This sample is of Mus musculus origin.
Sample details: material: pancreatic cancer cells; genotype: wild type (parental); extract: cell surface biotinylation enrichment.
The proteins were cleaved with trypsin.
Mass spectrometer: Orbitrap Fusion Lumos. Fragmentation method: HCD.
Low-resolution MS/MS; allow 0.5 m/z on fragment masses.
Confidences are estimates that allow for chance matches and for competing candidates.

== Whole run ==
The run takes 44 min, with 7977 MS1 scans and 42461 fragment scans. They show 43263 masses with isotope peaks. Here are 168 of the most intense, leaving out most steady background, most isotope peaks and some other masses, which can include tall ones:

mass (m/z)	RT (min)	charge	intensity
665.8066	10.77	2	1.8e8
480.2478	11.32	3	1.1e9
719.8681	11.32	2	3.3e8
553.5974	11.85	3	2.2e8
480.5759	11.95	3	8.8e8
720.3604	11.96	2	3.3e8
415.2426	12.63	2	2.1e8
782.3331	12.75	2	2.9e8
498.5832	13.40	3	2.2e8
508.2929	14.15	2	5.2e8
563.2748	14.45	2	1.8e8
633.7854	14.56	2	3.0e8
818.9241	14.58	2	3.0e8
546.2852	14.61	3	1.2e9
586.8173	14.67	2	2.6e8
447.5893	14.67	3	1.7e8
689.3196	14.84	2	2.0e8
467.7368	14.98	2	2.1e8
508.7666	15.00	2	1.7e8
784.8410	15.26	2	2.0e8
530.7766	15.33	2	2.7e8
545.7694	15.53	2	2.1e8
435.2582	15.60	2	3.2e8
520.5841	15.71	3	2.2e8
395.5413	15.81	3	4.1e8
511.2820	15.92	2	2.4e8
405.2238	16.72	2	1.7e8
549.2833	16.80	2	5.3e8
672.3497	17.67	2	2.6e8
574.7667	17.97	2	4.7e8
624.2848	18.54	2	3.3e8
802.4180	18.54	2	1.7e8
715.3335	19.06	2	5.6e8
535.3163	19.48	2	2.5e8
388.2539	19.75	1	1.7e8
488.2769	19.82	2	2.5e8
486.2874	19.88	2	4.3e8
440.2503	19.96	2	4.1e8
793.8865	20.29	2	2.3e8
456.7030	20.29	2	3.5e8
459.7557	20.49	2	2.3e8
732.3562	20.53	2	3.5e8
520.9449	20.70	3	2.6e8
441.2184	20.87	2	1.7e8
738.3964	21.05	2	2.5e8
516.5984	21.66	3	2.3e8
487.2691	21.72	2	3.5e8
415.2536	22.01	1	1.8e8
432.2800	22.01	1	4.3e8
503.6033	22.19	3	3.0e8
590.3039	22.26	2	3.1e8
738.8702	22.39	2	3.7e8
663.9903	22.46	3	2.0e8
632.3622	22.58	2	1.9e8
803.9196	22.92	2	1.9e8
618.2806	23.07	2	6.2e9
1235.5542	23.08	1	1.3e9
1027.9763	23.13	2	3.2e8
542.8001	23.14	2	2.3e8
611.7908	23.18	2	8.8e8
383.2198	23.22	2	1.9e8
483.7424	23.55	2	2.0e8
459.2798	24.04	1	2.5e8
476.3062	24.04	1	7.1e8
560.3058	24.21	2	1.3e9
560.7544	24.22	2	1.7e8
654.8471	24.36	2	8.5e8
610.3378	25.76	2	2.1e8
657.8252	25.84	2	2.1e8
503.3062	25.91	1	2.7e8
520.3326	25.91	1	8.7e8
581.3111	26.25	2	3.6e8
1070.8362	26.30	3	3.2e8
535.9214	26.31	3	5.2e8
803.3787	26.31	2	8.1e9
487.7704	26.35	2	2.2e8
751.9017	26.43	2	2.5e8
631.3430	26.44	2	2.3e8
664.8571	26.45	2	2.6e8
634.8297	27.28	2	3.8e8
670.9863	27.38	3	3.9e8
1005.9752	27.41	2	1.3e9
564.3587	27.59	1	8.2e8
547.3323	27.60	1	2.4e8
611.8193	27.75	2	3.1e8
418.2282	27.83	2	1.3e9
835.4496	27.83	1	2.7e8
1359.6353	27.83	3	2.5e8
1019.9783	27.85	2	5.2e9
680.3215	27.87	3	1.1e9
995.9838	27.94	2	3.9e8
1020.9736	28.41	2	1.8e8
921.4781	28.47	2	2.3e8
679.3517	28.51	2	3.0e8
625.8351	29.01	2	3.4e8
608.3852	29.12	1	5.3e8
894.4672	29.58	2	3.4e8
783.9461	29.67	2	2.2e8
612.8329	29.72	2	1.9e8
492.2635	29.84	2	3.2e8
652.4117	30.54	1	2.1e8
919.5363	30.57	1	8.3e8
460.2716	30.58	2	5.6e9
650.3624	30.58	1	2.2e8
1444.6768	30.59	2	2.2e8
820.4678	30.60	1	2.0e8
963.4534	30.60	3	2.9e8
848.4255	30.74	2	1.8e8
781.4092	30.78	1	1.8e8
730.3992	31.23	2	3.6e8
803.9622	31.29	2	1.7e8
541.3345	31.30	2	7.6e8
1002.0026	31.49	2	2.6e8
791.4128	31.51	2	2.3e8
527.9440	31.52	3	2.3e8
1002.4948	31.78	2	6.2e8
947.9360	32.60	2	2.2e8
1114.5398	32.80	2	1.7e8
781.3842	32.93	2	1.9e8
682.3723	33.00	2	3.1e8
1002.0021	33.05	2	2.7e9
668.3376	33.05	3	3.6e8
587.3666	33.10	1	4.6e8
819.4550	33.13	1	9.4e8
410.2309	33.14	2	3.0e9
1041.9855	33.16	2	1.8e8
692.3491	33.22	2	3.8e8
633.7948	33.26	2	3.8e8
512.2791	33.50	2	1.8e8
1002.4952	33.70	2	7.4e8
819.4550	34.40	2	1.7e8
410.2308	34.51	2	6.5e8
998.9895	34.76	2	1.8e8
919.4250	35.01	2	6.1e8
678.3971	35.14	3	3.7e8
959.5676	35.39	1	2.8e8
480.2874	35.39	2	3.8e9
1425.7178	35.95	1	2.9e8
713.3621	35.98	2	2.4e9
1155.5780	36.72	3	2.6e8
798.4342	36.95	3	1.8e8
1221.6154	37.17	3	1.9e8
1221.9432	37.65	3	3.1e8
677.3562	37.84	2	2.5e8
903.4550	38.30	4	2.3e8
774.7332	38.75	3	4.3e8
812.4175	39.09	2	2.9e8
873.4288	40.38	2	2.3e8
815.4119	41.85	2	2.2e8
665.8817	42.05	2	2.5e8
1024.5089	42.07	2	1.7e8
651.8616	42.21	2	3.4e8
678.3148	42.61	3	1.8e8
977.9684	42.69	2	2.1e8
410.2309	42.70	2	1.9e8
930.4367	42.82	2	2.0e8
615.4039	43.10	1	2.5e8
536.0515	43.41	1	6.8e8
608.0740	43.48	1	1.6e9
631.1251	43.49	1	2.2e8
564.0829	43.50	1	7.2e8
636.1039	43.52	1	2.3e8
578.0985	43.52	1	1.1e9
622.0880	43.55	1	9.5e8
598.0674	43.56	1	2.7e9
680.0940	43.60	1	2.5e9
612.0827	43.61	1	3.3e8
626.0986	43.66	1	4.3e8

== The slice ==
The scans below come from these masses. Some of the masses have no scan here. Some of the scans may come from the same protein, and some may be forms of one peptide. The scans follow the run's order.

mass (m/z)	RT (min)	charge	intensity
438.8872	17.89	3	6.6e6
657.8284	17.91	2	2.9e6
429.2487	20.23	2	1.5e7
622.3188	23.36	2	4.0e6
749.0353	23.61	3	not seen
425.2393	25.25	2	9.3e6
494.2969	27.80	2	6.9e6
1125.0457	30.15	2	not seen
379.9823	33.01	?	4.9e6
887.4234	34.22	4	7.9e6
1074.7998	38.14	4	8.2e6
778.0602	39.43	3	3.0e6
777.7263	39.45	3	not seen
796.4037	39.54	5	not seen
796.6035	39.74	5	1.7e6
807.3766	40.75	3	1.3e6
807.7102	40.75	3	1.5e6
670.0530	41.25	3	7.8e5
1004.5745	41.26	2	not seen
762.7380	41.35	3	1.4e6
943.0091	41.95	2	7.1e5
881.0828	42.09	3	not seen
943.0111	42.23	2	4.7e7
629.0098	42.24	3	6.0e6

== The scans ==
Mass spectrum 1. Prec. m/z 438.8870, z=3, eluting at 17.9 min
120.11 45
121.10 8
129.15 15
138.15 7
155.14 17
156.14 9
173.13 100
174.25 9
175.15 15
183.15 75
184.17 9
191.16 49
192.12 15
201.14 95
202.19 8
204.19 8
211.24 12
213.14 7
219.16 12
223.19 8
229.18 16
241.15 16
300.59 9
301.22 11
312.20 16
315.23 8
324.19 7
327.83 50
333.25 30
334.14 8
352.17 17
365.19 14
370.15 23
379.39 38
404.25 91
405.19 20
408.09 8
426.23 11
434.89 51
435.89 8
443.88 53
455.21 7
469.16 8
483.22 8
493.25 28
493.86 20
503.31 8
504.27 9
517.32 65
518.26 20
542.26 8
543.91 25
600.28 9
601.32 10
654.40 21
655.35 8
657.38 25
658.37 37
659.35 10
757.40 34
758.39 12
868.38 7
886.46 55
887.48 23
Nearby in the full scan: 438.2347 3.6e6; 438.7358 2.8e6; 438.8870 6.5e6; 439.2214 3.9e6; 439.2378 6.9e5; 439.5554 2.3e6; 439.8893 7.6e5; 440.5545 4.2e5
Match: EVTVECHIAGTR
Conf.: secure
Protein: Sodium/potassium-transporting ATPase subunit beta-3 (Atp1b3, P97370)
Ions assigned: 175.15: y1 | 201.14: a2 | 219.16: y6 3+ | 229.18: b2 | 312.20: b3-H2O | 315.23: y3-H2O | 327.83: y6 2+ | 333.25: y3 | 379.39: y7 2+ | 404.25: y4 | 405.19: y4 13C | 443.88: y8 2+ | 493.25: y9 2+ | 517.32: y5 | 518.26: y5 13C | 543.91: y10 2+ | 654.40: y6 | 655.35: y6 13C | 757.40: y7 | 758.39: y7 13C | 868.38: y8-H2O | 886.46: y8 | 887.48: y8 13C

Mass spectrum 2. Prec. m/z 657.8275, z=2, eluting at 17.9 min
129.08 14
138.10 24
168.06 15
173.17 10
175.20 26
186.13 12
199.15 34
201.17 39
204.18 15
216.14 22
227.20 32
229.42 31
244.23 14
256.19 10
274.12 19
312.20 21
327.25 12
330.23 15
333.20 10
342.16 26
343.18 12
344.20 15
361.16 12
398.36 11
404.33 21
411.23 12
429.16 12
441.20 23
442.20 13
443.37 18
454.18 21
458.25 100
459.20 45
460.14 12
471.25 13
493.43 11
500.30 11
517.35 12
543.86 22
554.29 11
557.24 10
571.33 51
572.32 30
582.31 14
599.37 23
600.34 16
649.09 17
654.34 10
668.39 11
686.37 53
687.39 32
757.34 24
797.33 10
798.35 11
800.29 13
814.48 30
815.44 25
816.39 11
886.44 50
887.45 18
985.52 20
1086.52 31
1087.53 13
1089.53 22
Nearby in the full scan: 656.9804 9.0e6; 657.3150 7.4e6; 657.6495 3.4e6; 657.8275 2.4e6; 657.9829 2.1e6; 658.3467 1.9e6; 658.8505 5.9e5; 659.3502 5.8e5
Same neutral mass as scan 1, in a different charge state and at about the same time. The peaks in common include that scan's y3, y4, y5, y6, y7, y8, y9 2+ and y10 2+.
Match: EVTVECHIAGTR
Conf.: secure
Protein: Sodium/potassium-transporting ATPase subunit beta-3 (Atp1b3, P97370)
Ions assigned: 175.20: y1 | 201.17: a2 | 229.42: b2 | 312.20: b3-H2O | 330.23: b3 | 333.20: y3 | 404.33: y4 | 411.23: b4-H2O | 429.16: b4 | 493.43: y9 2+ | 500.30: y5-NH3 | 517.35: y5 | 543.86: y10 2+ | 649.09: prec-H2O 2+ | 654.34: y6 | 757.34: y7 | 798.35: b7 | 886.44: y8 | 887.45: y8 13C | 985.52: y9 | 1086.52: y10 | 1087.53: y10 13C

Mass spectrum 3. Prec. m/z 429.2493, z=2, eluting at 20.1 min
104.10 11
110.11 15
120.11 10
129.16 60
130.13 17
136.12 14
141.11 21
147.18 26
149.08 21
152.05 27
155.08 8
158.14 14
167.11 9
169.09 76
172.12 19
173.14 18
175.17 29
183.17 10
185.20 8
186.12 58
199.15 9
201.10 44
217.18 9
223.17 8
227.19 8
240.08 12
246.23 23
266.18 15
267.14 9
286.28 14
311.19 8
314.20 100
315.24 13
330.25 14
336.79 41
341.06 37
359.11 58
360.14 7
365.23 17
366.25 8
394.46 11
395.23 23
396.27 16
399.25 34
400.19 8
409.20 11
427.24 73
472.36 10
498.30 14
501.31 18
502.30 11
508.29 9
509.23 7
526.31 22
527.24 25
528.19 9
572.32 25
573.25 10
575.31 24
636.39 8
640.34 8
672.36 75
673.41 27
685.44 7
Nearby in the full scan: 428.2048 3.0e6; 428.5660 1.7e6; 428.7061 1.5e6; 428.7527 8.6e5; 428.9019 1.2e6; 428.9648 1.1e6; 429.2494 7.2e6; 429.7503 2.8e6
Match: GQPCILVK
Conf.: secure
Protein: Sodium/potassium-transporting ATPase subunit beta-3 (Atp1b3, P97370)
Ions assigned: 129.16: y1-H2O | 147.18: y1 | 158.14: a2 | 169.09: b2-NH3 | 186.12: b2 | 246.23: y2 | 266.18: b3-NH3 | 336.79: y6 2+ | 359.11: y3 | 360.14: y3 13C | 472.36: y4 | 575.31: y5 | 672.36: y6 | 673.41: y6 13C

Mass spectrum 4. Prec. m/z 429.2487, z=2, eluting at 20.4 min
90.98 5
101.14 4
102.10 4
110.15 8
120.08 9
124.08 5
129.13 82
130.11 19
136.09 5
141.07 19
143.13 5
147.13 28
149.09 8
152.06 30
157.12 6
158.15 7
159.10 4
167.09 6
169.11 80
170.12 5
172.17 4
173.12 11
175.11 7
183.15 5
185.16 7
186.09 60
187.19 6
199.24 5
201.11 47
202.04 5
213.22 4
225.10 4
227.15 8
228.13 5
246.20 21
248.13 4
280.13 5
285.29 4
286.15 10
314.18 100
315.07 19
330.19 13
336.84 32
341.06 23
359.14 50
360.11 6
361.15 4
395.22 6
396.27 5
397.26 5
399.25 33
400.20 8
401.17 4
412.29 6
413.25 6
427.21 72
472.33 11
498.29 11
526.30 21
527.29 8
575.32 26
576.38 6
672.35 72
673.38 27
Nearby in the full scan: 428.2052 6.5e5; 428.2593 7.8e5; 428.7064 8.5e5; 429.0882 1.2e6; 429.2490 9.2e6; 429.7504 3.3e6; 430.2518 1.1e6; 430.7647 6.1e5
Same precursor as scan 3 and at about the same time. Shared peaks include that scan's b2, y1, y2, y3, y4, y5, y6 and y6 2+.
Match: GQPCILVK
Conf.: secure
Protein: Sodium/potassium-transporting ATPase subunit beta-3 (Atp1b3, P97370)
Ions assigned: 129.13: y1-H2O | 147.13: y1 | 158.15: a2 | 169.11: b2-NH3 | 186.09: b2 | 246.20: y2 | 336.84: y6 2+ | 359.14: y3 | 360.11: y3 13C | 472.33: y4 | 575.32: y5 | 576.38: y5 13C | 672.35: y6 | 673.38: y6 13C

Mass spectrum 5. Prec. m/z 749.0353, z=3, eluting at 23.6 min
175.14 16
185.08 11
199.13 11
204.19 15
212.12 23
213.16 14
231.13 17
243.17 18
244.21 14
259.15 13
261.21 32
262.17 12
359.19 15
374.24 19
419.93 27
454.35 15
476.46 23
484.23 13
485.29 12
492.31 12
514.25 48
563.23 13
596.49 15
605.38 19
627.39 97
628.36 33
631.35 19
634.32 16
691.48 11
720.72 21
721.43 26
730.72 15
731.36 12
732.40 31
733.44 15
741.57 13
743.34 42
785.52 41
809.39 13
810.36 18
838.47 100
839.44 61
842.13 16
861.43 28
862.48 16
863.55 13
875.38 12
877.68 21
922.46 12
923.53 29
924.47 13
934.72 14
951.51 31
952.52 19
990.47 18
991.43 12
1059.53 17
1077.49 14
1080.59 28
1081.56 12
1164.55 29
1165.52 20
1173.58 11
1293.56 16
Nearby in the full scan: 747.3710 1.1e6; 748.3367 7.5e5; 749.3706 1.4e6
Match: IREDLPN[+0.9840]LESSEETEQINK
Conf.: uncertain
Also possible: IREDLPNLESSEETEQINK via the M+1 peak, uncertain
Either deamidation, or the instrument picked a heavier isotope.
Protein: Vacuolar protein sorting-associated protein 35 (Vps35, Q9EQH3)
Ions assigned (first sequence): 243.17: y2-H2O | 261.21: y2 | 374.24: y3 | 514.25: b4 | 627.39: b5 | 631.35: y5 | 732.40: y6 | 733.44: y6 13C | 743.34: prec-H2O 3+ | 810.36: y14 2+ | 861.43: y7 | 862.48: y7 13C | 990.47: y8 | 991.43: y8 13C | 1059.53: y9-H2O | 1077.49: y9 | 1164.55: y10 | 1165.52: y10 13C | 1293.56: y11

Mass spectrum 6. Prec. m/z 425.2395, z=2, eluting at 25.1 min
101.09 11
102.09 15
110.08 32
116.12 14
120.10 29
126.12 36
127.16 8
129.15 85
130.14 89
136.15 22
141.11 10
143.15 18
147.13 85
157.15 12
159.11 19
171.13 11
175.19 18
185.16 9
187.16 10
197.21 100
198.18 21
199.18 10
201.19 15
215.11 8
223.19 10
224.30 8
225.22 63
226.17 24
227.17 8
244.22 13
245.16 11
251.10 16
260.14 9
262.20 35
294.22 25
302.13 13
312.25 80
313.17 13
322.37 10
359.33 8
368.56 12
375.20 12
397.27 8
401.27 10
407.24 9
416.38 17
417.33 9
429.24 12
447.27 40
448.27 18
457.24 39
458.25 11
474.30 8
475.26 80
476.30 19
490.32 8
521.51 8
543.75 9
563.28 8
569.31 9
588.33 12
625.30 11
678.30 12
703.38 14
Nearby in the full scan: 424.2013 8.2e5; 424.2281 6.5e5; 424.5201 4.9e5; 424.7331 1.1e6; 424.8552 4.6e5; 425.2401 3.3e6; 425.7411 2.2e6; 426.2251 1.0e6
Match: IFVDLDK
Conf.: uncertain
Protein: Uncharacterized protein (Q8C808), if the peptide is right
Ions assigned: 120.10: imm(F) | 129.15: y1-H2O | 147.13: y1 | 262.20: y2 | 375.20: y3 | 416.38: prec-H2O 2+ | 457.24: b4-H2O | 458.25: b4-H2O 13C | 475.26: b4 | 476.30: b4 13C | 490.32: y4 | 588.33: b5 | 703.38: b6

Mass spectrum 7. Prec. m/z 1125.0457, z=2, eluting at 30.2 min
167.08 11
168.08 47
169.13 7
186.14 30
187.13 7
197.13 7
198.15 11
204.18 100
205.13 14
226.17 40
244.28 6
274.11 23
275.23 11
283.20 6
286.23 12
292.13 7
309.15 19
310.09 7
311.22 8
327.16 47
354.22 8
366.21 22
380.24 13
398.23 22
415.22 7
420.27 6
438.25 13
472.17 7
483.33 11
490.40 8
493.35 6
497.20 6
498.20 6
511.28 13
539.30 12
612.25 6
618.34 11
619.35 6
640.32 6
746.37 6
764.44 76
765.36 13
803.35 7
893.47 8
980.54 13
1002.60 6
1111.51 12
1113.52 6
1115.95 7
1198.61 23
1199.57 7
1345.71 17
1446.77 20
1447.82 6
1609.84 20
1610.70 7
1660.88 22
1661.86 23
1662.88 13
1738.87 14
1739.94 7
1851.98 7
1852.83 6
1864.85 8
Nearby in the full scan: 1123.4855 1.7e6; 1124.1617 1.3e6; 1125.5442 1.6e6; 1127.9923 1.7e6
Match: PQTALEYTFSMSEPQTYKK
Conf.: secure
Protein: Sodium/potassium-transporting ATPase subunit beta-3 (Atp1b3, P97370)
Ions assigned: 198.15: a2 | 226.17: b2 | 275.23: y2 | 309.15: b3-H2O | 327.16: b3 | 380.24: b4-H2O | 398.23: b4 | 420.27: y3-H2O | 438.25: y3 | 483.33: a5 | 493.35: b5-H2O | 511.28: b5 | 539.30: y4 | 612.25: a6 | 640.32: b6 | 746.37: y6-H2O | 764.44: y6 | 765.36: y6 13C | 803.35: b7 | 893.47: y7 | 980.54: y8 | 1111.51: y9 | 1115.95: prec-H2O 2+ | 1198.61: y10 | 1199.57: y10 13C | 1345.71: y11 | 1446.77: y12 | 1447.82: y12 13C | 1609.84: y13 | 1610.70: y13 13C | 1738.87: y14 | 1739.94: y14 13C | 1851.98: y15 | 1852.83: y15 13C

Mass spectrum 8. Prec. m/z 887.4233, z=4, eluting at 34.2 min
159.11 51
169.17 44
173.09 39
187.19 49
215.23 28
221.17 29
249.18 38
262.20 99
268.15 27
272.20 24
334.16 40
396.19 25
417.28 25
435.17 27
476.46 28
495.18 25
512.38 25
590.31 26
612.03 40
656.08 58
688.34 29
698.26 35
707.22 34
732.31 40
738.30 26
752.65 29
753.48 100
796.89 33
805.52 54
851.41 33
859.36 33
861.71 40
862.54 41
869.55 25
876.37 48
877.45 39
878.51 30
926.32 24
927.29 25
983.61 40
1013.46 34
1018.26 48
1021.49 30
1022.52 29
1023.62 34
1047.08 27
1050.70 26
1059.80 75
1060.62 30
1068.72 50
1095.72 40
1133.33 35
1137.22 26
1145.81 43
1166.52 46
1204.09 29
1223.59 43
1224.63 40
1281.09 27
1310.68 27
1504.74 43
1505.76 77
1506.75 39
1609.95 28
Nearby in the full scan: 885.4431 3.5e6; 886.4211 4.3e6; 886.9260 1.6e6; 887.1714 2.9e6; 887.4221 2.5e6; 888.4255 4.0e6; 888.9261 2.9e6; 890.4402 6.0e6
Match: no peptide assigned

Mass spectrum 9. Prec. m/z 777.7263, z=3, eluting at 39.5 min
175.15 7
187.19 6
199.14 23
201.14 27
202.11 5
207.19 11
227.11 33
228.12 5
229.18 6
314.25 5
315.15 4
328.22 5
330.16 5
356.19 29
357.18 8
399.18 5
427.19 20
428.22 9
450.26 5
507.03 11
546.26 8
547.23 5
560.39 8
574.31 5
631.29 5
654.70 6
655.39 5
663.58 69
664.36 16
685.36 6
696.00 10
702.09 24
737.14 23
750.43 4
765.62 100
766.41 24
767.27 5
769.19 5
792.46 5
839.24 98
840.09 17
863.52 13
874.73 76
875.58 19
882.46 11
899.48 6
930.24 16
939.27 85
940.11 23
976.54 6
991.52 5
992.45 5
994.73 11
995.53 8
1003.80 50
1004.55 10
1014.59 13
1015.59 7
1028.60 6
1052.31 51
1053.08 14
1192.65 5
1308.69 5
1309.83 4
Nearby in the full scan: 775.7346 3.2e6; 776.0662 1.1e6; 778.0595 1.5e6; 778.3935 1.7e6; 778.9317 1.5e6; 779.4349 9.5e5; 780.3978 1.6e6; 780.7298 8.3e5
Match: DLPEEAFGFPSELPLETQRR
Conf.: secure
Protein: Sulfate transporter (Slc26a2, Q62273)
Ions assigned: 175.15: y1 | 201.14: a2 | 229.18: b2 | 314.25: y2-NH3 | 427.19: a4 | 450.26: y7 2+ | 507.03: y8 2+ | 560.39: y4 | 655.39: b6 | 663.58: y11 2+ | 702.09: y18 3+ | 737.14: y12 2+ | 765.62: y13 2+ or b14 2+ | 839.24: y14 2+ | 874.73: y15 2+ | 882.46: y7-NH3 | 899.48: y7 | 930.24: y16-H2O 2+ | 939.27: y16 2+ | 994.73: y17-H2O 2+ or y8-H2O | 1003.80: y17 2+ | 1052.31: y18 2+ | 1308.69: y11-NH3 | 1309.83: y11-NH3 13C

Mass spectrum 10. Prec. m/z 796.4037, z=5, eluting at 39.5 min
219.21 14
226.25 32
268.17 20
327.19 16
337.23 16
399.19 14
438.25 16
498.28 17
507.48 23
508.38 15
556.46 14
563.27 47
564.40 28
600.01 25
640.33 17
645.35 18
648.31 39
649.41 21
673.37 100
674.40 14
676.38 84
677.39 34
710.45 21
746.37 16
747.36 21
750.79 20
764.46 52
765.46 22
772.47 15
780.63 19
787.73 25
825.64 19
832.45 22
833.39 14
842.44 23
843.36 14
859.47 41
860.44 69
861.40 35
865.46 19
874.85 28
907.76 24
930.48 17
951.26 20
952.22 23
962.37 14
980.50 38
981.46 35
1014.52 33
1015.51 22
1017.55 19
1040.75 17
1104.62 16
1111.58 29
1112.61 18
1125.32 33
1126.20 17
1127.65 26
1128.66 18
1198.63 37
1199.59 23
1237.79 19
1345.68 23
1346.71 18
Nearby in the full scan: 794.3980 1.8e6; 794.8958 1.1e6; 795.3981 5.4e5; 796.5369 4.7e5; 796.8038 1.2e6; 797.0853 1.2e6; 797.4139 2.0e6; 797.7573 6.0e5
Relative to scan 7, this peptide measures about 1728.91 Da heavier. Shared peaks include that scan's y3, y6, y8, y9, y10 and y11.
Match: YRDQIPSPGLMVFPKPQTALEYTFSMSEPQTYKK
Conf.: secure
Protein: Sodium/potassium-transporting ATPase subunit beta-3 (Atp1b3, P97370)
Ions assigned: 438.25: y3 | 556.46: y9 2+ | 563.27: b4 | 600.01: y10 2+ | 673.37: y11 2+ | 676.38: b5 | 677.39: b5 13C | 764.46: y6 | 765.46: y6 13C | 825.64: y21 3+ | 832.45: a7 | 842.44: b7-H2O | 843.36: b7-H2O 13C | 860.44: b7 | 861.40: b7 13C | 865.46: b15 2+ | 907.76: y23 3+ | 980.50: y8 | 1014.52: b9 | 1015.51: b9 13C | 1111.58: y9 | 1112.61: y9 13C | 1125.32: y19 2+ | 1127.65: b10 | 1128.66: b10 13C | 1198.63: y10 | 1199.59: y10 13C | 1237.79: y21 2+ | 1345.68: y11 | 1346.71: y11 13C

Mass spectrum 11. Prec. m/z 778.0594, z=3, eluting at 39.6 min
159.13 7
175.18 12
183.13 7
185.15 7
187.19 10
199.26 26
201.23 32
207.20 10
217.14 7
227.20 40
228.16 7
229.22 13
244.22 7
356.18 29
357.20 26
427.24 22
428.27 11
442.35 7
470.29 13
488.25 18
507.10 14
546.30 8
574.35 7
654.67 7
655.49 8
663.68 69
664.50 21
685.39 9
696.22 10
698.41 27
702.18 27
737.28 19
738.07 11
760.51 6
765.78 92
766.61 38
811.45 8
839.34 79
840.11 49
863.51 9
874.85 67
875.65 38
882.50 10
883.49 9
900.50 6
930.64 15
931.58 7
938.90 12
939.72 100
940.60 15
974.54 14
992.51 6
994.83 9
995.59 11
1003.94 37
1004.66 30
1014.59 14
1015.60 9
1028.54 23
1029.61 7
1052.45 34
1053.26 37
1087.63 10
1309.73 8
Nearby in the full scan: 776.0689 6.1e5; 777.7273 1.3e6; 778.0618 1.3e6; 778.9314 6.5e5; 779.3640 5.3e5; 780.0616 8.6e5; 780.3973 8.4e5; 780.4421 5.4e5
Against scan 9, the neutral mass is about 1.00 Da heavier. Recurring here: that scan's y11 2+, y12 2+, y14 2+, y15 2+, y16 2+, y17 2+, y18 2+ and y18 3+.
Match: DLPEEAFGFPSELPLETQ[+0.9840]RR
Conf.: favoured
Also possible: DLPEEAFGFPSELPLETQRR via the M+1 peak, outside chance
Either deamidation, or the instrument picked a heavier isotope.
Protein: Sulfate transporter (Slc26a2, Q62273)
Ions assigned (first sequence): 175.18: y1 | 201.23: a2 | 229.22: b2 | 427.24: a4 | 442.35: y3-H2O | 663.68: y11 2+ | 702.18: y18 3+ | 737.28: y12 2+ | 765.78: y13 2+ or b14 2+ | 839.34: y14 2+ | 874.85: y15 2+ | 882.50: y7-H2O | 900.50: y7 | 930.64: y16-H2O 2+ | 939.72: y16 2+ | 992.51: b18-H2O 2+ | 995.59: y8-H2O or y17-NH3 2+ | 1003.94: y17 2+ | 1052.45: y18 2+ | 1309.73: y11-NH3

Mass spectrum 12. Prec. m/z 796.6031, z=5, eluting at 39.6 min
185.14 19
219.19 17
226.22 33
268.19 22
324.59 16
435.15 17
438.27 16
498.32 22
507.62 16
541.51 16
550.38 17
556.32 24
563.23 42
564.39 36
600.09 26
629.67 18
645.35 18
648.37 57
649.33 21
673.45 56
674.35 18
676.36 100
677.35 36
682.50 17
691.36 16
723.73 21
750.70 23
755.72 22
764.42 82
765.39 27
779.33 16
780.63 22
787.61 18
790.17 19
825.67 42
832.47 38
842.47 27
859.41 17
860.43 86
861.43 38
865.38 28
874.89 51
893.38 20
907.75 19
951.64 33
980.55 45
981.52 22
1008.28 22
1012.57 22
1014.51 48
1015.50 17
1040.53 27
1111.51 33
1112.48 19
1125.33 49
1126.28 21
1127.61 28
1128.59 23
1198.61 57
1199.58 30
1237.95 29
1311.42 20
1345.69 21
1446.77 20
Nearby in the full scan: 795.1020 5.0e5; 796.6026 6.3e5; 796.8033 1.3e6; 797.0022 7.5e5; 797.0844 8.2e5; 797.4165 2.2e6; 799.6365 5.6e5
Match: YRDQIPSPGLMVFPKPQTALEYTFSMSEPQTYKK via the M+1 peak
Conf.: secure
Protein: Sodium/potassium-transporting ATPase subunit beta-3 (Atp1b3, P97370)
Ions assigned: 435.15: b3 | 438.27: y3 | 556.32: y9 2+ | 563.23: b4 | 600.09: y10 2+ | 648.37: a5 | 673.45: y11 2+ | 676.36: b5 | 677.35: b5 13C | 750.70: y19 3+ | 764.42: y6 | 765.39: y6 13C | 825.67: y21 3+ | 832.47: a7 | 842.47: b7-H2O | 860.43: b7 | 861.43: b7 13C | 865.38: b15 2+ | 874.89: y22 3+ | 893.38: y7 | 907.75: y23 3+ | 980.55: y8 | 981.52: y8 13C | 1012.57: y17 2+ | 1014.51: b9 | 1015.50: b9 13C | 1040.53: y27 3+ | 1111.51: y9 | 1112.48: y9 13C | 1125.33: y19 2+ | 1127.61: b10 | 1128.59: b10 13C | 1198.61: y10 | 1199.58: y10 13C | 1237.95: y21 2+ | 1311.42: y22 2+ | 1345.69: y11 | 1446.77: y12

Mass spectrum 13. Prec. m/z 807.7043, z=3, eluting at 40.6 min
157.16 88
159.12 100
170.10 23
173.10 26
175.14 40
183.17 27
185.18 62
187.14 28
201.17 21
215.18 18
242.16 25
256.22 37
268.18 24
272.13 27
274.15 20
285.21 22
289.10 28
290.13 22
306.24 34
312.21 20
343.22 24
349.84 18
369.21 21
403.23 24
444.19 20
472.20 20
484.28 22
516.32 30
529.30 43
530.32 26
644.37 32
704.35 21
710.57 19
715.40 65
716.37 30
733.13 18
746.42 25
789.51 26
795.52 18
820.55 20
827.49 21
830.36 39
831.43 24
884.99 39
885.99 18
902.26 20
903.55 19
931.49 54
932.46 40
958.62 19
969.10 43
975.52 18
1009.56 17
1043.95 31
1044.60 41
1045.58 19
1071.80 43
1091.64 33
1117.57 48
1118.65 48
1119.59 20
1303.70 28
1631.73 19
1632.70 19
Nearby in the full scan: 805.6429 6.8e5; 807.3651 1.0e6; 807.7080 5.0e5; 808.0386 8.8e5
Match: AIALDPAHGYMYWTDWGEAPR via the M+1 peak
Conf.: probable
Protein: Low-density lipoprotein receptor-related protein 5 (Lrp5, Q91VN0)
Ions assigned: 157.16: a2 or y1-H2O | 159.12: imm(W) | 175.14: y1 | 185.18: b2 | 256.22: b3 | 272.13: y2 | 343.22: y3 | 369.21: b4 | 472.20: y4 | 484.28: b5 | 529.30: y5 | 715.40: y6 | 716.37: y6 13C | 746.42: y19 3+ | 789.51: b8 | 830.36: y7 | 831.43: y7 13C | 884.99: y14 2+ | 931.49: y8 | 932.46: y8 13C | 969.10: y16 2+ | 1009.56: b10 | 1117.57: y9 | 1303.70: b12 | 1631.73: y13 | 1632.70: y13 13C

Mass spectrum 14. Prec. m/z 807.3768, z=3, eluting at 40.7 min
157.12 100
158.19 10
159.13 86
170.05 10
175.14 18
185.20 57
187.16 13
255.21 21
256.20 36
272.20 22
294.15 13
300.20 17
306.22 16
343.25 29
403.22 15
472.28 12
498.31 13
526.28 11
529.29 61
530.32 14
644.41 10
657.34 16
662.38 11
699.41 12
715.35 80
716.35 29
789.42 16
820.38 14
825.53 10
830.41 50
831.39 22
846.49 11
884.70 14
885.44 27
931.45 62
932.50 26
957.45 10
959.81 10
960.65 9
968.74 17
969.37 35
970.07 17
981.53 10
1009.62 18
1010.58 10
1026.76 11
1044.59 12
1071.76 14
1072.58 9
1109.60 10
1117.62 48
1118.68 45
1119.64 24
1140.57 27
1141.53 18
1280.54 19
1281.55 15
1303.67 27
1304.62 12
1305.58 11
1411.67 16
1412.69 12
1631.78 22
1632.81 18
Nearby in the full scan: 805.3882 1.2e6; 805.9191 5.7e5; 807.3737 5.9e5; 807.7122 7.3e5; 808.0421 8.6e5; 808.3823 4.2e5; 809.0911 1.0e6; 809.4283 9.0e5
Match: AIALDPAHGYMYWTDWGEAPR
Conf.: secure
Protein: Low-density lipoprotein receptor-related protein 5 (Lrp5, Q91VN0)
Ions assigned: 157.12: a2 or y1-H2O | 159.13: imm(W) | 175.14: y1 | 185.20: b2 | 255.21: y2-NH3 | 256.20: b3 | 272.20: y2 | 343.25: y3 | 472.28: y4 | 529.29: y5 | 530.32: y5 13C | 715.35: y6 | 716.35: y6 13C | 789.42: b8 | 830.41: y7 | 831.39: y7 13C | 846.49: b9 | 931.45: y8 | 932.50: y8 13C | 969.37: y16 2+ | 1009.62: b10 | 1010.58: b10 13C | 1026.76: y17 2+ | 1109.60: y19-H2O 2+ | 1117.62: y9 | 1140.57: b11 | 1141.53: b11 13C | 1280.54: y10 | 1281.55: y10 13C | 1303.67: b12 | 1304.62: b12 13C | 1411.67: y11 | 1412.69: y11 13C | 1631.78: y13 | 1632.81: y13 13C

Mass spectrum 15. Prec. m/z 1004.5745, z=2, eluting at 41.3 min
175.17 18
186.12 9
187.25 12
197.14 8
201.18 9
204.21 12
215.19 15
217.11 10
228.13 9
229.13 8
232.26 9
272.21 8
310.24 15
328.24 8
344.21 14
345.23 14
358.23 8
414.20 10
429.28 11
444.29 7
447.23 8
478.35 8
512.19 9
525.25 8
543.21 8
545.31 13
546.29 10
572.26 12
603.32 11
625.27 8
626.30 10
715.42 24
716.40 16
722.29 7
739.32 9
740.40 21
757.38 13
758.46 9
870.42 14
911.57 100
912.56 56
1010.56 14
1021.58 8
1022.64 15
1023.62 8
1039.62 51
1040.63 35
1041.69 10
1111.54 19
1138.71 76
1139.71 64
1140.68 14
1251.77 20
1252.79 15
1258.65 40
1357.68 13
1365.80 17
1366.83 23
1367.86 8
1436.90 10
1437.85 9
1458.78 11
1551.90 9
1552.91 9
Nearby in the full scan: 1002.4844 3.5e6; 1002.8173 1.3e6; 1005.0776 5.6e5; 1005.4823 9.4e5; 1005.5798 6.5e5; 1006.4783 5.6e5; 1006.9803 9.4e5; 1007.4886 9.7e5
Match: LTLEDANIVQPVGLTVLGR
Conf.: secure
Protein: Low-density lipoprotein receptor-related protein 5 (Lrp5, Q91VN0)
Ions assigned: 175.17: y1 | 187.25: a2 | 197.14: b2-H2O | 215.19: b2 | 232.26: y2 | 310.24: b3-H2O | 345.23: y3 | 429.28: a4 | 444.29: y4 | 447.23: y9-H2O 2+ | 545.31: y5 | 572.26: b5 | 625.27: b6-H2O | 626.30: y12 2+ or b6-NH3 | 715.42: y7 | 739.32: b7-H2O | 740.40: b7-NH3 | 757.38: b7 | 870.42: b8 | 911.57: y9 | 912.56: y9 13C | 1021.58: y10-H2O | 1022.64: y10-NH3 | 1023.62: y10-NH3 13C | 1039.62: y10 | 1040.63: y10 13C | 1138.71: y11 | 1139.71: y11 13C | 1251.77: y12 | 1252.79: y12 13C | 1365.80: y13 | 1436.90: y14 | 1437.85: y14 13C | 1551.90: y15 | 1552.91: y15 13C

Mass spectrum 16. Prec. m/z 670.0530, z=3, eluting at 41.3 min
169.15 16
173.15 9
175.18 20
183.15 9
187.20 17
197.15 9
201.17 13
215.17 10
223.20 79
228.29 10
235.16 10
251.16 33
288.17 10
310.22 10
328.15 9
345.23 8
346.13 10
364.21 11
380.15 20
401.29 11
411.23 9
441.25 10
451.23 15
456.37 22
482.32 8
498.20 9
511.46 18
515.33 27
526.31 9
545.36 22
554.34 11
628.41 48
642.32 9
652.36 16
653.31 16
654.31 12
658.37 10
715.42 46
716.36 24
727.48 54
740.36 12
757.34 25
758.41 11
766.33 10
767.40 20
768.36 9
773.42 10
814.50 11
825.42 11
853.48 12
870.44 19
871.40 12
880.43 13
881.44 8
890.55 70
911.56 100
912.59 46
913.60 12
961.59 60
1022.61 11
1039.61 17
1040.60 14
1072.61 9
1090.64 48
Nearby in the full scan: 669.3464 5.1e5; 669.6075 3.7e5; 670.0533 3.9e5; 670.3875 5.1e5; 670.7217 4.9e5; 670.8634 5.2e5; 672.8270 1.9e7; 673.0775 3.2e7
The same neutral mass as scan 15, at another charge and at about the same time. The peaks in common include that scan's b7, b8, y1, y3, y5, y7, y9 and y10.
Match: LTLEDANIVQPVGLTVLGR
Conf.: secure
Protein: Low-density lipoprotein receptor-related protein 5 (Lrp5, Q91VN0)
Ions assigned: 173.15: y3 2+ | 175.18: y1 | 187.20: a2 | 197.15: b2-H2O | 215.17: b2 | 310.22: b3-H2O | 328.15: b3 or y3-NH3 | 345.23: y3 | 456.37: y9 2+ | 545.36: y5 | 658.37: y6 | 715.42: y7 | 716.36: y7 13C | 740.36: b7-NH3 | 757.34: b7 | 758.41: b7 13C | 814.50: y8 | 870.44: b8 | 871.40: b8 13C | 911.56: y9 | 912.59: y9 13C | 1022.61: y10-NH3 | 1039.61: y10 | 1040.60: y10 13C

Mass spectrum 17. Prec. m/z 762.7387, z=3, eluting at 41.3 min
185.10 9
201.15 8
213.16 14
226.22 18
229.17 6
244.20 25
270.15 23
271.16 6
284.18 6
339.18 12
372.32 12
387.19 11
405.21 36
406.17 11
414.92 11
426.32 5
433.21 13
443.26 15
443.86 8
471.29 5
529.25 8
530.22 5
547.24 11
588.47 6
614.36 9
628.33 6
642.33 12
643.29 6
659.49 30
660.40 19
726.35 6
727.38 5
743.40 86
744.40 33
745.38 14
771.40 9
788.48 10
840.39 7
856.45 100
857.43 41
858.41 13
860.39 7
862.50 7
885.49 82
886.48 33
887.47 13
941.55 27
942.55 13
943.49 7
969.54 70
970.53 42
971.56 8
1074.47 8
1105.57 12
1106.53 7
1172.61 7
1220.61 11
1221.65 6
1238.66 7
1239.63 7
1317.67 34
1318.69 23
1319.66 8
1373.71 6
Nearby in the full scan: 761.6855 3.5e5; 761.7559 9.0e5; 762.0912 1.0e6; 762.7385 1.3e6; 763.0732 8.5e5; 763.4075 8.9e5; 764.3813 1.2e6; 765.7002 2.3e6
Match: MNRIIDLIPDGYPQISCLPK
Conf.: secure
Protein: Sodium/potassium-transporting ATPase subunit beta-3 (Atp1b3, P97370)
Ions assigned: 226.22: y2-H2O | 229.17: b2-NH3 | 244.20: y2 | 339.18: y3-H2O | 372.32: b6 2+ | 443.26: y4-NH3 or y8 2+ | 529.25: y5-H2O | 547.24: y5 | 628.33: b5 | 642.33: y6-H2O | 643.29: y6-H2O 13C | 659.49: y12 2+ | 660.40: y6 | 726.35: b6-NH3 | 743.40: b6 | 744.40: b6 13C | 771.40: y7-NH3 | 788.48: y7 | 856.45: b7 | 857.43: b7 13C | 885.49: y8 | 941.55: a8 | 969.54: b8 | 970.53: b8 13C | 1105.57: y10 | 1106.53: y10 13C | 1220.61: y11 | 1238.66: b11 | 1317.67: y12 | 1318.69: y12 13C

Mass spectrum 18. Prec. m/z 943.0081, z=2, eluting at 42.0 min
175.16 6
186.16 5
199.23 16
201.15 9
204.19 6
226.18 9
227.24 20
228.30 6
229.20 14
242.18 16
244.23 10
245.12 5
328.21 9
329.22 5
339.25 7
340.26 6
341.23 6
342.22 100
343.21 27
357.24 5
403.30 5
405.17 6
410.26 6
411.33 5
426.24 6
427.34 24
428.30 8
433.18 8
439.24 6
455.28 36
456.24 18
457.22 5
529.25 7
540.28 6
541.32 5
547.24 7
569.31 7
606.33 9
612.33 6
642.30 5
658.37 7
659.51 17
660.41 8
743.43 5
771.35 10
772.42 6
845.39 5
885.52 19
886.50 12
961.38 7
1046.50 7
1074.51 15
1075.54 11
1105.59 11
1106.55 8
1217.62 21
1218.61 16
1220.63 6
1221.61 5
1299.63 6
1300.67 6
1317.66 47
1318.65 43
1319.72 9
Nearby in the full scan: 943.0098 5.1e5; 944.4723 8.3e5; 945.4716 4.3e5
Compared with scan 17, the neutral mass is about 401.19 Da lighter. Recurring here: that scan's y2, y5, y6, y8, y10, y11, y12 and y12 2+. Shifted by that mass: scan 17's b5 to 227.24 (b2 here), b6 to 342.22 (b3 here), b7 to 455.28 (b4 here).
Match: IIDLIPDGYPQISCLPK
Conf.: secure
Protein: Sodium/potassium-transporting ATPase subunit beta-3 (Atp1b3, P97370)
Ions assigned: 199.23: a2 | 226.18: y2-H2O | 227.24: b2 | 244.23: y2 | 339.25: y3-H2O | 342.22: b3 | 357.24: y3 | 427.34: a4 | 455.28: b4 | 529.25: y5-H2O | 547.24: y5 | 642.30: y6-H2O | 659.51: y12 2+ | 660.41: y6 | 771.35: y7-NH3 | 885.52: y8 | 1105.59: y10 | 1106.55: y10 13C | 1220.63: y11 | 1221.61: y11 13C | 1299.63: y12-H2O | 1300.67: y12-NH3 | 1317.66: y12 | 1318.65: y12 13C

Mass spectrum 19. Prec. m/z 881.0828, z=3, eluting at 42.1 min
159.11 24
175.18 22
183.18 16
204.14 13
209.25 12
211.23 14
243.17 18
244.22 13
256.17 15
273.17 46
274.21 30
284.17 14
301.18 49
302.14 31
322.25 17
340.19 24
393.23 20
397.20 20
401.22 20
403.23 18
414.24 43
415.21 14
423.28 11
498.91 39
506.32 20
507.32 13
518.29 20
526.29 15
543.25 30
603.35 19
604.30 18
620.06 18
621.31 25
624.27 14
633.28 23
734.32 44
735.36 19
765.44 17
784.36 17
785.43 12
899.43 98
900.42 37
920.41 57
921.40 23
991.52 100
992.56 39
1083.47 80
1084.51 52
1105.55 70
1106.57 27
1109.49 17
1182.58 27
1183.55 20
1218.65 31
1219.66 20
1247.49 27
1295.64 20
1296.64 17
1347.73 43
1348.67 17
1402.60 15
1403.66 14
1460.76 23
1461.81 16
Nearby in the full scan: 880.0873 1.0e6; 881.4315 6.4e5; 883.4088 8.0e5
Match: HAIAIDYDPLEGYVYWTDDEVR via the M+1 peak
Conf.: secure
Protein: Low-density lipoprotein receptor-related protein 5 (Lrp5, Q91VN0)
Ions assigned: 159.11: imm(W) | 175.18: y1 | 209.25: b2 | 256.17: y2-H2O | 274.21: y2 | 322.25: b3 | 393.23: b4 | 403.23: y3 | 498.91: b9 2+ | 506.32: b5 | 518.29: y4 | 603.35: b6-H2O | 620.06: b11 2+ | 621.31: b6 | 633.28: y5 | 734.32: y6 | 735.36: y6 13C | 784.36: b7 | 899.43: b8 | 900.42: b8 13C | 920.41: y7 | 921.40: y7 13C | 1083.47: y8 | 1084.51: y8 13C | 1109.49: b10 | 1182.58: y9 | 1183.55: y9 13C | 1295.64: b12 | 1296.64: b12 13C | 1402.60: y11 | 1403.66: y11 13C

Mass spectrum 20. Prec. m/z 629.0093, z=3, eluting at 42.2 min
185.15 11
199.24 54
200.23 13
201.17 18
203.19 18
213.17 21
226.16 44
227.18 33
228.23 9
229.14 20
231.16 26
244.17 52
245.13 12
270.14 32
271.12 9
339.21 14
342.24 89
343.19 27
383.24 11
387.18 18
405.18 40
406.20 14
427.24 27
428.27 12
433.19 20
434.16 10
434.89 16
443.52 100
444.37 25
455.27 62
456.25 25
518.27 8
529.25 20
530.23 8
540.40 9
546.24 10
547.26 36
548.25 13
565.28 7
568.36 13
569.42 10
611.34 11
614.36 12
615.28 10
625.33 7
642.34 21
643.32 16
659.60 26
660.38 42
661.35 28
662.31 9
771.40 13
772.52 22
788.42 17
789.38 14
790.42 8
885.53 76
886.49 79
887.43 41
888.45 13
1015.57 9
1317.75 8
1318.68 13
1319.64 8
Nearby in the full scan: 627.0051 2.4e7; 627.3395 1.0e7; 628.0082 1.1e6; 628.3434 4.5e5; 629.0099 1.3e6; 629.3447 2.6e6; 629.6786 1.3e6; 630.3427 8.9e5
Same neutral mass as scan 18, at another charge and at about the same time. Shared peaks include scan 18's b3, b4, y2, y5, y6, y8, y12 and y12 2+.
Match: IIDLIPDGYPQISCLPK
Conf.: secure
Protein: Sodium/potassium-transporting ATPase subunit beta-3 (Atp1b3, P97370)
Ions assigned: 199.24: a2 | 226.16: y2-H2O | 244.17: y2 | 339.21: y3-H2O | 342.24: b3 | 443.52: y8 2+ | 455.27: b4 | 456.25: b4 13C | 529.25: y5-H2O | 540.40: a5 or b10-H2O 2+ | 547.26: y5 | 548.25: y5 13C | 568.36: b5 | 642.34: y6-H2O | 659.60: y12 2+ | 660.38: y6 | 771.40: y7-NH3 | 772.52: y14 2+ | 788.42: y7 | 885.53: y8 | 886.49: y16 2+ | 1317.75: y12

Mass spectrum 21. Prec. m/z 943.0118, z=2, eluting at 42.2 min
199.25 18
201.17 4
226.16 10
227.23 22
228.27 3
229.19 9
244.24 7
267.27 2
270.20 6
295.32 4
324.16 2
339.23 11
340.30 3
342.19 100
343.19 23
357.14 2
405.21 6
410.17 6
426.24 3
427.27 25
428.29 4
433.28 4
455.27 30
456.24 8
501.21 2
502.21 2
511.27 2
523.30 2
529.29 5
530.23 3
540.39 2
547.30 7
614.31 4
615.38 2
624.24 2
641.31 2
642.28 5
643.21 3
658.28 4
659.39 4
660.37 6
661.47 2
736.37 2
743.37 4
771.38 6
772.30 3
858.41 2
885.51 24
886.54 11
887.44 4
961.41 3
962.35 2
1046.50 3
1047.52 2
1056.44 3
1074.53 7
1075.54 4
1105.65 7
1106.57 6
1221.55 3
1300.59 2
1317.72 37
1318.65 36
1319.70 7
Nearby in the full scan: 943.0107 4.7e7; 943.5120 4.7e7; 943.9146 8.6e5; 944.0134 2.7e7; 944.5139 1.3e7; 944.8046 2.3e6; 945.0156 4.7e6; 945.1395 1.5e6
Same neutral mass as scan 20, in a different charge state and at about the same time. Recurring here: that scan's b3, b4, y2, y5, y6, y8 and y12.
Match: IIDLIPDGYPQISCLPK
Conf.: secure
Protein: Sodium/potassium-transporting ATPase subunit beta-3 (Atp1b3, P97370)
Ions assigned: 199.25: a2 | 226.16: y2-H2O | 227.23: b2 | 244.24: y2 | 324.16: b3-H2O | 339.23: y3-H2O | 342.19: b3 | 427.27: a4 | 455.27: b4 | 456.24: b4 13C | 529.29: y5-H2O | 540.39: a5 | 547.30: y5 | 660.37: y6 | 661.47: y6 13C | 771.38: y7-NH3 | 772.30: y7-NH3 13C | 885.51: y8 | 1105.65: y10 | 1300.59: y12-NH3 | 1317.72: y12 | 1318.65: y12 13C

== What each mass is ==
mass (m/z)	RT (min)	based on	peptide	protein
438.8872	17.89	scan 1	EVTVECHIAGTR	Atp1b3
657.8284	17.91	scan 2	EVTVECHIAGTR	Atp1b3
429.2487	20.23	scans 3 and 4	GQPCILVK	Atp1b3
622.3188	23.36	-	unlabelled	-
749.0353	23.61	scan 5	IREDLPN[+0.9840]LESSEETEQINK (uncertain)	Vps35
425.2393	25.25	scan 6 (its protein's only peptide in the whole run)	IFVDLDK (uncertain)	Uncharacterized protein (Q8C808), if the peptide is right (rests on one peptide)
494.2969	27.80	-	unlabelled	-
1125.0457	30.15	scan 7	PQTALEYTFSMSEPQTYKK	Atp1b3
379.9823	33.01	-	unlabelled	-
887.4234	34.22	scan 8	unlabelled	-
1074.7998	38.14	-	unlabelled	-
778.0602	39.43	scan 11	DLPEEAFGFPSELPLETQ[+0.9840]RR (uncertain)	Slc26a2
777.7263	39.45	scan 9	DLPEEAFGFPSELPLETQRR	Slc26a2
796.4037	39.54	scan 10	YRDQIPSPGLMVFPKPQTALEYTFSMSEPQTYKK	Atp1b3
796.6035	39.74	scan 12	YRDQIPSPGLMVFPKPQTALEYTFSMSEPQTYKK via the M+1 peak	Atp1b3
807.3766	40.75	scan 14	AIALDPAHGYMYWTDWGEAPR	Lrp5
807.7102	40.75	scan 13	AIALDPAHGYMYWTDWGEAPR via the M+1 peak	Lrp5
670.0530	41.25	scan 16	LTLEDANIVQPVGLTVLGR	Lrp5
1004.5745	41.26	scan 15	LTLEDANIVQPVGLTVLGR	Lrp5
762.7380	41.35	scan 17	MNRIIDLIPDGYPQISCLPK	Atp1b3
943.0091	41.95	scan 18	IIDLIPDGYPQISCLPK	Atp1b3
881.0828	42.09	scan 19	HAIAIDYDPLEGYVYWTDDEVR via the M+1 peak	Lrp5
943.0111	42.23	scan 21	IIDLIPDGYPQISCLPK	Atp1b3
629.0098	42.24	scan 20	IIDLIPDGYPQISCLPK	Atp1b3

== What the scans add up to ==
- Scans 1, 2, 3, 4, 7, 10, 12, 17, 18, 20 and 21: 6 peptides of Sodium/potassium-transporting ATPase subunit beta-3 (Atp1b3, P97370). These scans cover residues 72-105, 167-194 and 244-255 of its 278 residues.
- Scans 13, 14, 15, 16 and 19: 3 peptides of Low-density lipoprotein receptor-related protein 5 (Lrp5, Q91VN0). These scans cover residues 154-174, 373-394 and 1146-1164 of its 1614 residues.